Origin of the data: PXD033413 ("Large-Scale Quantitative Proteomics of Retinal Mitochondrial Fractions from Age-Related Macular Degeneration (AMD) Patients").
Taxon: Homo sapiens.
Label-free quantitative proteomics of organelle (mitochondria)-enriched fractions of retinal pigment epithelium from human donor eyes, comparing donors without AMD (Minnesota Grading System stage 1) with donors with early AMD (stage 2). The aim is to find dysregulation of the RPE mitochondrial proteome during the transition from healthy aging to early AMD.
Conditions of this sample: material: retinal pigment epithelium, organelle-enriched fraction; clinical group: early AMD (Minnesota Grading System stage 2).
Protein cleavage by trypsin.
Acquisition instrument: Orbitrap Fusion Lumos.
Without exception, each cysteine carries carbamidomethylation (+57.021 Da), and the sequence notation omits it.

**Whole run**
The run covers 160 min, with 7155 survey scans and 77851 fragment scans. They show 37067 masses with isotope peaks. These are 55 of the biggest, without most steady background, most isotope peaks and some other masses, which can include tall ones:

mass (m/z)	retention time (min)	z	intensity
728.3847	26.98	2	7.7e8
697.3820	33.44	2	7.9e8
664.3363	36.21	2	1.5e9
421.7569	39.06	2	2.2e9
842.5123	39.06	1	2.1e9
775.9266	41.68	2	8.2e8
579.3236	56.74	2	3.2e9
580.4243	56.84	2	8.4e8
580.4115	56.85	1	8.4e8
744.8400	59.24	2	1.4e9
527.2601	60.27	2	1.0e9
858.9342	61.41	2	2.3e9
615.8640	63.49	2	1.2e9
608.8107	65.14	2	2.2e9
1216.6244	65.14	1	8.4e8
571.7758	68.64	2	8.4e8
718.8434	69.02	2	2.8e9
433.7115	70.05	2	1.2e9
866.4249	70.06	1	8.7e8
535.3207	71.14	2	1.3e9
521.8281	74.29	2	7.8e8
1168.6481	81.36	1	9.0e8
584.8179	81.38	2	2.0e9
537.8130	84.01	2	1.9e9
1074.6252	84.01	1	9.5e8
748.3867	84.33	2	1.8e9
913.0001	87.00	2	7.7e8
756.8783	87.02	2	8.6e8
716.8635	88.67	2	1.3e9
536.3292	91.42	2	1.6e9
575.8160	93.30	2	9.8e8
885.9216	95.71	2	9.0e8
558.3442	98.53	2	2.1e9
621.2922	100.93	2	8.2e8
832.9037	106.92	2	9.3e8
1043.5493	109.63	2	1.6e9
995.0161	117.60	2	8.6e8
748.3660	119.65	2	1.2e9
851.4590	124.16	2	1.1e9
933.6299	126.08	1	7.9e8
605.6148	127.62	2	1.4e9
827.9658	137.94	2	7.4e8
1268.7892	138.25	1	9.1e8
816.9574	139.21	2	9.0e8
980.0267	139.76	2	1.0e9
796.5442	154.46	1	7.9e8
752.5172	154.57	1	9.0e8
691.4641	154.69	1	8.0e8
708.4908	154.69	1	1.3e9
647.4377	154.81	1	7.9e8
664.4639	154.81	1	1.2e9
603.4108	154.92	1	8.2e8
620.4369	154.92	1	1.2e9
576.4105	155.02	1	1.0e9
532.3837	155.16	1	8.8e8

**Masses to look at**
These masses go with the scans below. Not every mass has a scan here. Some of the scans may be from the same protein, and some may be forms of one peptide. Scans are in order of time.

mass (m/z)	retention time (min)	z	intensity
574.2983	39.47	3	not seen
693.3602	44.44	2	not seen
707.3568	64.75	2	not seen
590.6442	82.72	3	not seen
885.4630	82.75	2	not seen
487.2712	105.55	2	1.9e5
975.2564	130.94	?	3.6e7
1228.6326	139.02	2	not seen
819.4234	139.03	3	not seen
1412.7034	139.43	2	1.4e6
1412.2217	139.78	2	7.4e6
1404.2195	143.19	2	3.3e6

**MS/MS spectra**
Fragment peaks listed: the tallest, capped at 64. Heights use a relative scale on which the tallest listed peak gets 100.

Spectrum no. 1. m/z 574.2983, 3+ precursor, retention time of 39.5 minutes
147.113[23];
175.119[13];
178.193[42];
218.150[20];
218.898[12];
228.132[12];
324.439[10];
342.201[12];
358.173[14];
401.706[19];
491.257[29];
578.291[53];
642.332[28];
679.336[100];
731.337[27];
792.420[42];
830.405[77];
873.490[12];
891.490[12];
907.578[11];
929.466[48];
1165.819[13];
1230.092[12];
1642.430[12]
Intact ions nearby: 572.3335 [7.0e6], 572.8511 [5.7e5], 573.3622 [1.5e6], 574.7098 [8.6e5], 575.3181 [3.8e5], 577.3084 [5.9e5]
Likeliest peptide: YGAD[-18.0106]KDVVVLTSSQTR
Confidence: 20%
Next best: YGADKD[-18.0106]VVVLTSSQTR, 20%
Positional isomers that this scan does not fully resolve.
Peak labels, assuming the first: 175.119 = y(1), 491.257 = y(4), 578.291 = y(5), 679.336 = y(6), 731.337 = b(7), 792.420 = y(7), 830.405 = b(8), 891.490 = y(8), 929.466 = b(9)

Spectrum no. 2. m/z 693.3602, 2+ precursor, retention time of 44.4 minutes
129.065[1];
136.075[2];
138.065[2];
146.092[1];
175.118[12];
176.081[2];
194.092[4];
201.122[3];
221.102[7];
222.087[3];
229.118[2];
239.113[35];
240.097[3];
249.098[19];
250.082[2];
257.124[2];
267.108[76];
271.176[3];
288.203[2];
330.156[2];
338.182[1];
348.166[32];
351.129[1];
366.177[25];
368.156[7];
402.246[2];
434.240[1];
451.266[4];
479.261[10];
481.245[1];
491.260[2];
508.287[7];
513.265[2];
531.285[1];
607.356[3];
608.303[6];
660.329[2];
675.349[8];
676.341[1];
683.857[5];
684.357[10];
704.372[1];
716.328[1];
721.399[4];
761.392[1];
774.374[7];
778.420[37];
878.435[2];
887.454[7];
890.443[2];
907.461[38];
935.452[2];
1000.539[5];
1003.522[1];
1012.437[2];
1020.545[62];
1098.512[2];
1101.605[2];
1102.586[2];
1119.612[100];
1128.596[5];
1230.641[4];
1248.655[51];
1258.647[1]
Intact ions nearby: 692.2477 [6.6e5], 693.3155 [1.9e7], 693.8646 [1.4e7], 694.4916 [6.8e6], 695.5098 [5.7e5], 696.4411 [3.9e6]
Likeliest peptide: HEVLEGNVGYLR
Confidence: 99%
Next best: n/a
Peak labels: 136.075 = Imm-Y, 175.118 = y(1), 201.122 = internal-EV-CO, 229.118 = internal-EV, 239.113 = a(2), 249.098 = b(2)-H2O, 267.108 = b(2), 271.176 = y(2)-NH3, 288.203 = y(2), 338.182 = a(3), 348.166 = b(3)-H2O, 366.177 = b(3), 434.240 = y(3)-NH3, 451.266 = y(3), 479.261 = b(4), 491.260 = y(4)-NH3, 508.287 = y(4), 607.356 = y(5), 608.303 = b(5), 684.357 = prec-H2O(2+), 704.372 = y(6)-NH3, 721.399 = y(6), 761.392 = y(7)-NH3, 778.420 = y(7), 878.435 = b(8), 890.443 = y(8)-NH3, 907.461 = y(8), 935.452 = b(9), 1003.522 = y(9)-NH3, 1020.545 = y(9), 1098.512 = b(10), 1101.605 = y(10)-H2O, 1102.586 = y(10)-NH3, 1119.612 = y(10), 1230.641 = y(11)-H2O, 1248.655 = y(11)
Probably mixed in: QQQLLNEENLR [z=2] - 257.124 = b(2), 402.246 = y(3), 531.285 = y(4), 660.329 = y(5), 774.374 = y(6), 887.454 = y(7), 1000.539 = y(8), 1128.596 = y(9)

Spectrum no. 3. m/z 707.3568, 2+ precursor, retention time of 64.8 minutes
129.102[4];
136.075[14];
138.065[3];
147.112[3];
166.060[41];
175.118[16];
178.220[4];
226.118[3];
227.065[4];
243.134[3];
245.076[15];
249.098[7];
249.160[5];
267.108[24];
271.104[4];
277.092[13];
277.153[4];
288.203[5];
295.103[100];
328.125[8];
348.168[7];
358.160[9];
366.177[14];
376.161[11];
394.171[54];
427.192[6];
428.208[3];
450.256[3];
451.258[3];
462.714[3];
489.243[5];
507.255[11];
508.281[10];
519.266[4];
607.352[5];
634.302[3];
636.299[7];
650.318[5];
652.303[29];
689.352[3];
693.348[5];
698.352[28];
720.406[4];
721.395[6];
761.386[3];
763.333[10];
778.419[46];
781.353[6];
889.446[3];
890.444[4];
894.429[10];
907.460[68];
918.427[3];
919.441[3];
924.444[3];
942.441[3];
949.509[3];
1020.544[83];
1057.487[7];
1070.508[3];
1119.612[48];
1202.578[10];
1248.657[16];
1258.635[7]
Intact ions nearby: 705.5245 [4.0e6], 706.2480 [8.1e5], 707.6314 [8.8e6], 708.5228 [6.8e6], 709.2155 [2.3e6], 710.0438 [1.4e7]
Relative to scan 2, this peptide measures about 27.99 Da heavier. Recurring here: that scan's y(4), y(5), y(6), y(7), y(8), y(9), y(10) and y(11). Shifted by that mass: that scan's b(2) to 295.103, b(3) to 394.171, b(4) to 507.255, b(5) to 636.299.
Likeliest peptide: [+27.9949]-HEVLEGNVGYLR
Confidence: 90%
Next best: n/a
Peak labels: 136.075 = Imm-Y, 138.065 = a(1), 166.060 = b(1), 175.118 = y(1), 243.134 = internal-LE, 249.160 = internal-YL-CO, 267.108 = a(2), 277.092 = b(2)-H2O, 277.153 = internal-YL, 288.203 = y(2), 295.103 = b(2), 366.177 = a(3), 376.161 = b(3)-H2O, 394.171 = b(3), 489.243 = b(4)-H2O, 507.255 = b(4), 508.281 = y(4), 607.352 = y(5), 636.299 = b(5), 698.352 = prec-H2O(2+), 721.395 = y(6), 761.386 = y(7)-NH3, 778.419 = y(7), 889.446 = y(8)-H2O, 907.460 = y(8), 1020.544 = y(9), 1119.612 = y(10), 1248.657 = y(11)

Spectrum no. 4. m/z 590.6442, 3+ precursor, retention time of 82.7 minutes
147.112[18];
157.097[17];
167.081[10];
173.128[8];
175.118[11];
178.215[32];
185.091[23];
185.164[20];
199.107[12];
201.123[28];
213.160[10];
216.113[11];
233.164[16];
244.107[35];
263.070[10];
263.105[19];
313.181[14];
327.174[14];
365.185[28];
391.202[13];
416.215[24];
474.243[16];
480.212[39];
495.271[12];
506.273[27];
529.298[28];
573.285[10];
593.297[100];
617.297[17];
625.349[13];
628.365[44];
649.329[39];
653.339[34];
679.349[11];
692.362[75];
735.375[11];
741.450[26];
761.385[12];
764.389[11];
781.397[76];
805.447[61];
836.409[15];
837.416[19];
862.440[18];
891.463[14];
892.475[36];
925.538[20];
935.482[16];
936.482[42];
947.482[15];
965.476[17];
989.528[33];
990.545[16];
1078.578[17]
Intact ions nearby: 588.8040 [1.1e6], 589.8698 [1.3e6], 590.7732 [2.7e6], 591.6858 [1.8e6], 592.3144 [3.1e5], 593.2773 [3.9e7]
Likeliest peptide: GPTHLFQPSLVLDM[+15.9949]AK
Confidence: 99%
Next best: n/a
Peak labels: 147.112 = y(1), 157.097 = internal-PS-CO, 167.081 = internal-PS-H2O, 185.091 = internal-PS, 185.164 = internal-LV-CO, 199.107 = internal-PT, 201.123 = y(2)-NH3, 213.160 = internal-LV, 263.070 = internal-DM[+15.9949], 327.174 = b(6)(2+), 365.185 = y(3), 391.202 = b(7)(2+), 416.215 = y(4)-CH4SO, 474.243 = b(9)-H2O(2+), 480.212 = y(4), 495.271 = y(9)(2+), 506.273 = b(5), 529.298 = y(5)-CH4SO, 593.297 = y(5), 625.349 = a(6), 628.365 = y(6)-CH4SO, 653.339 = b(6), 692.362 = y(6), 741.450 = y(7)-CH4SO, 781.397 = b(7), 805.447 = y(7), 892.475 = y(8), 925.538 = y(9)-CH4SO, 947.482 = b(9)-H2O, 965.476 = b(9), 989.528 = y(9), 1078.578 = b(10)

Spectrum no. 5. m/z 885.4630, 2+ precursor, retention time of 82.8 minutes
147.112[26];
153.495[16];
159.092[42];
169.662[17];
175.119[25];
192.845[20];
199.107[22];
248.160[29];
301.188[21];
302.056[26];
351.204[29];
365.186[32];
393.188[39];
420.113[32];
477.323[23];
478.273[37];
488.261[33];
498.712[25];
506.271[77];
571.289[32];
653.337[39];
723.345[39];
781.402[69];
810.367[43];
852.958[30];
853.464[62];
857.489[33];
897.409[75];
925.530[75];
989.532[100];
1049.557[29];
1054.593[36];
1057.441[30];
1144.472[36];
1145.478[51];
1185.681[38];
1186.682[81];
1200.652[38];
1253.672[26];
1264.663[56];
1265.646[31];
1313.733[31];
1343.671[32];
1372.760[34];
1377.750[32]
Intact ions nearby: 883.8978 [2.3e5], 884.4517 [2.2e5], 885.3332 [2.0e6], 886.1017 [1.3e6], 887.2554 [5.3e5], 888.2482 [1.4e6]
The same neutral mass as scan 4, at another charge and at about the same time. Recurring here: scan 4's b(5), b(6), b(7), y(1), y(3) and y(9).
Likeliest peptide: GPTHLFQPSLVLDM[+15.9949]AK
Confidence: 90%
Next best: n/a
Peak labels: 147.112 = y(1), 301.188 = y(3)-CH4SO, 365.186 = y(3), 393.188 = b(4), 488.261 = b(5)-H2O, 506.271 = b(5), 653.337 = b(6), 781.402 = b(7), 853.464 = prec-CH4SO(2+), 925.530 = y(9)-CH4SO, 989.532 = y(9), 1264.663 = y(11), 1377.750 = y(12)

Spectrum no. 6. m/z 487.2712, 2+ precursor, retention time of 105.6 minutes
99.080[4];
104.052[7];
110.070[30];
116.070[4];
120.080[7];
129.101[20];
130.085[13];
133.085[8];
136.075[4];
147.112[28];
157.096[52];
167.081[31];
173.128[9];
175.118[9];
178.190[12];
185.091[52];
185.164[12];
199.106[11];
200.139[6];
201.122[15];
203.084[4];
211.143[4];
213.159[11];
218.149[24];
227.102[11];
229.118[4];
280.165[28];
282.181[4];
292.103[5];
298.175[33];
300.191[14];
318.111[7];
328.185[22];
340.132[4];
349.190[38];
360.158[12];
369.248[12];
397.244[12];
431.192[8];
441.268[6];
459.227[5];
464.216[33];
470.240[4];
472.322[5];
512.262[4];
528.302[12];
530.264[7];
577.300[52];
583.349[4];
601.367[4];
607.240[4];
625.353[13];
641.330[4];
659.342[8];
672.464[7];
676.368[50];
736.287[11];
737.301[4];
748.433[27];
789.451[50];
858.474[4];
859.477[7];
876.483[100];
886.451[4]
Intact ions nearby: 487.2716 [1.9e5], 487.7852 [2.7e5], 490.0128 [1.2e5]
Likeliest peptide: PSLVLDMAK
Confidence: 99%
Next best: n/a
Peak labels: 104.052 = Imm-M, 129.101 = y(1)-H2O, 130.085 = y(1)-NH3, 147.112 = y(1), 157.096 = a(2), 167.081 = b(2)-H2O, 185.091 = b(2), 185.164 = internal-LV-CO, 200.139 = y(2)-H2O, 201.122 = y(2)-NH3, 203.084 = internal-MA, 213.159 = internal-LV, 218.149 = y(2), 229.118 = internal-LD, 280.165 = b(3)-H2O, 282.181 = internal-SLV-H2O, 298.175 = b(3), 300.191 = internal-SLV, 318.111 = internal-DMA, 328.185 = internal-VLD, 349.190 = y(3), 360.158 = internal-LDM, 369.248 = a(4), 397.244 = b(4), 431.192 = internal-LDMA, 441.268 = internal-LVLD, 459.227 = internal-VLDM, 464.216 = y(4), 577.300 = y(5), 625.353 = b(6), 659.342 = y(6)-NH3, 676.368 = y(6), 789.451 = y(7), 858.474 = y(8)-H2O, 876.483 = y(8)

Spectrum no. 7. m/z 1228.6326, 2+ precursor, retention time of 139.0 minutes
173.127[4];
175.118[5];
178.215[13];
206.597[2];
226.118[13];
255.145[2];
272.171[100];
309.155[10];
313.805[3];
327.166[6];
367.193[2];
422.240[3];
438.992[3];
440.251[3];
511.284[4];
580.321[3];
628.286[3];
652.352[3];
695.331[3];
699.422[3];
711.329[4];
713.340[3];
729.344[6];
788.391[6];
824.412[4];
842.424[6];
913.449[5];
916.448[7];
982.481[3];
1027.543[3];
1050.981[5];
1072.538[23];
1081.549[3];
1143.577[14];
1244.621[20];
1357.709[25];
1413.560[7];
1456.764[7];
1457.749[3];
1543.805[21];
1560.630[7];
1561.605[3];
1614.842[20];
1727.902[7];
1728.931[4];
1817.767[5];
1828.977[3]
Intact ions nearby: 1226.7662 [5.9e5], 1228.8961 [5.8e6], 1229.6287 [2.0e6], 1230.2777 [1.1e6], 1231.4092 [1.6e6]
Likeliest peptide: SISDPQTLASVLTAGVQSSLNDPR
Confidence: 99%
Next best: n/a
Peak labels: 173.127 = a(2), 175.118 = y(1), 226.118 = internal-PQ, 255.145 = y(2)-NH3, 272.171 = y(2), 309.155 = internal-PQT-H2O, 327.166 = internal-PQT, 440.251 = internal-PQTL, 511.284 = internal-PQTLA, 628.286 = b(6), 711.329 = b(7)-H2O, 729.344 = b(7), 788.391 = y(7), 824.412 = b(8)-H2O, 842.424 = b(8), 913.449 = b(9), 916.448 = y(8), 982.481 = b(10)-H2O, 1027.543 = y(20)(2+), 1072.538 = y(10), 1081.549 = b(11)-H2O, 1143.577 = y(11), 1244.621 = y(12), 1357.709 = y(13), 1456.764 = y(14), 1543.805 = y(15), 1614.842 = y(16), 1727.902 = y(17), 1828.977 = y(18)

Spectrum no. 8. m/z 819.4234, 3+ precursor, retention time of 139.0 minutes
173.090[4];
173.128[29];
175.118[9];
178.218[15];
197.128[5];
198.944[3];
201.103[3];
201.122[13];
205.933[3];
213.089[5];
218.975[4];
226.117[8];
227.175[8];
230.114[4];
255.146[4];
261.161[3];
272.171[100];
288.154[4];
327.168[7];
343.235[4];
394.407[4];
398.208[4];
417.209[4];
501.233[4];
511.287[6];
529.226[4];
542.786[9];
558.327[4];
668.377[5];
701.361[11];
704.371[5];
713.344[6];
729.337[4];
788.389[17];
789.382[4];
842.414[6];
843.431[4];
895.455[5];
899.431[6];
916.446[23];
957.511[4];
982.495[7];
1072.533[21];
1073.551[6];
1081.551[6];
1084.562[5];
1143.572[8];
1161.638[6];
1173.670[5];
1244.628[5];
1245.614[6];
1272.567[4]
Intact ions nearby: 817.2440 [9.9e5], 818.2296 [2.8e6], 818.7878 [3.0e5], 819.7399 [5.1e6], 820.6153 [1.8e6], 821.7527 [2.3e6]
Same neutral mass as scan 7, at another charge and at about the same time. Shared peaks include that scan's b(8), y(1), y(2), y(7), y(8), y(10), y(11) and y(12).
Likeliest peptide: SISDPQTLASVLTAGVQSSLNDPR
Confidence: 99%
Next best: n/a
Peak labels: 173.090 = internal-TA, 173.128 = a(2), 175.118 = y(1), 201.122 = b(2), 226.117 = internal-PQ, 230.114 = internal-QT, 255.146 = y(2)-NH3, 272.171 = y(2), 288.154 = b(3), 327.168 = internal-PQT, 511.287 = internal-PQTLA, 701.361 = y(6), 729.337 = b(7), 788.389 = y(7), 842.414 = b(8), 895.455 = b(9)-H2O, 916.446 = y(8), 1072.533 = y(10), 1081.551 = b(11)-H2O, 1143.572 = y(11), 1244.628 = y(12)

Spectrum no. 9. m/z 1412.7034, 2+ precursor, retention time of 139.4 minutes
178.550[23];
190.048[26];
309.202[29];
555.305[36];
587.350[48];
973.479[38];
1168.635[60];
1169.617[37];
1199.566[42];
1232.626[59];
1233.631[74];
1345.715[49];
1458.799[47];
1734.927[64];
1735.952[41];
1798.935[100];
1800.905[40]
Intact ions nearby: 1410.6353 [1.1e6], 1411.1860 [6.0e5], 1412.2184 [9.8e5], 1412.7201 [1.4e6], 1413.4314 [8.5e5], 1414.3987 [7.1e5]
Likeliest peptide: VLLDNYCFPENLLGM[+15.9949]QEAIQQAIK via the M+1 peak
Confidence: 90%
Next best: n/a
Peak labels: 587.350 = y(5), 1168.635 = y(11)-CH4SO, 1232.626 = y(11), 1233.631 = y(11) M+1, 1345.715 = y(12), 1458.799 = y(13), 1734.927 = y(16)-CH4SO, 1798.935 = y(16)

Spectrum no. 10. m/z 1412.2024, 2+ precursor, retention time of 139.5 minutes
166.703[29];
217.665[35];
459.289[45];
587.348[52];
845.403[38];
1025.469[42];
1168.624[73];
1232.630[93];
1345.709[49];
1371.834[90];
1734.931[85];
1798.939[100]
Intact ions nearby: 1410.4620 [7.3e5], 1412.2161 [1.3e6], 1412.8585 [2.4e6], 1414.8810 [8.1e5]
Likeliest peptide: VLLDNYCFPENLLGM[+15.9949]QEAIQQAIK
Confidence: 60%
Next best: n/a
Peak labels: 459.289 = y(4), 587.348 = y(5), 1025.469 = b(8), 1168.624 = y(11)-CH4SO, 1232.630 = y(11), 1345.709 = y(12), 1734.931 = y(16)-CH4SO, 1798.939 = y(16)

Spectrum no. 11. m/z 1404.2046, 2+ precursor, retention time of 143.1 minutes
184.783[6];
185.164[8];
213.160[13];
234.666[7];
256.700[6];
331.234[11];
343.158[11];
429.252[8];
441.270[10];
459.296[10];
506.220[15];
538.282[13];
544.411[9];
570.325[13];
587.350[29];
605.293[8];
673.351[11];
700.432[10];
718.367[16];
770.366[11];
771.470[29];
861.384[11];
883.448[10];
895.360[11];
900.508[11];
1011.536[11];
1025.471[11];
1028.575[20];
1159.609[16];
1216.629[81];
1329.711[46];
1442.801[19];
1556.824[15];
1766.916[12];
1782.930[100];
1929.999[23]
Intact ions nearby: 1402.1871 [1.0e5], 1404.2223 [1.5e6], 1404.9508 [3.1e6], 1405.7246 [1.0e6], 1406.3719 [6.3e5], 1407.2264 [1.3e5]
Likeliest peptide: VLLDNYCFPENLLGMQEAIQQAIK
Confidence: 99%
Next best: n/a
Peak labels: 185.164 = a(2), 213.160 = b(2), 331.234 = y(3), 343.158 = internal-LDN, 441.270 = b(4), 459.296 = y(4), 506.220 = internal-LDNY, 538.282 = b(5)-NH3, 570.325 = y(5)-NH3, 587.350 = y(5), 700.432 = y(6), 718.367 = b(6), 771.470 = y(7), 861.384 = b(7)-NH3, 883.448 = y(16)-NH3(2+), 900.508 = y(8), 1011.536 = y(9)-NH3, 1025.471 = b(8), 1028.575 = y(9), 1159.609 = y(10), 1216.629 = y(11), 1329.711 = y(12), 1442.801 = y(13), 1556.824 = y(14), 1782.930 = y(16), 1929.999 = y(17)

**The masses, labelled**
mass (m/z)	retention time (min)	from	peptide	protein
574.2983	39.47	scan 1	YGAD[-18.0106]KDVVVLTSSQTR (only a guess)	RBP3, if the peptide is right
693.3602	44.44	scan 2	HEVLEGNVGYLR	RBP3
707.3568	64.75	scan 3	[+27.9949]-HEVLEGNVGYLR	RBP3
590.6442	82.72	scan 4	GPTHLFQPSLVLDM[+15.9949]AK	RBP3
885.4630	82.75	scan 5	GPTHLFQPSLVLDM[+15.9949]AK	RBP3
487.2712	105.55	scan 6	PSLVLDMAK	RBP3
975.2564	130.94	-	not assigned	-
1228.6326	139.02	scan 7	SISDPQTLASVLTAGVQSSLNDPR	RBP3
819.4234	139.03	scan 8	SISDPQTLASVLTAGVQSSLNDPR	RBP3
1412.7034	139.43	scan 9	VLLDNYCFPENLLGM[+15.9949]QEAIQQAIK via the M+1 peak	RBP3
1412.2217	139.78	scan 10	VLLDNYCFPENLLGM[+15.9949]QEAIQQAIK (uncertain)	RBP3, if the peptide is right
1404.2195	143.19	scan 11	VLLDNYCFPENLLGMQEAIQQAIK	RBP3

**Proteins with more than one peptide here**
- Scans 2, 3, 4, 5, 6, 7, 8, 9 and 11: 5 peptides of Retinol-binding protein 3 (RBP3, P10745). These scans cover residues 18-57, 63-86 and 123-134 of its 1247 residues. Scans 1 and 10 may belong here too.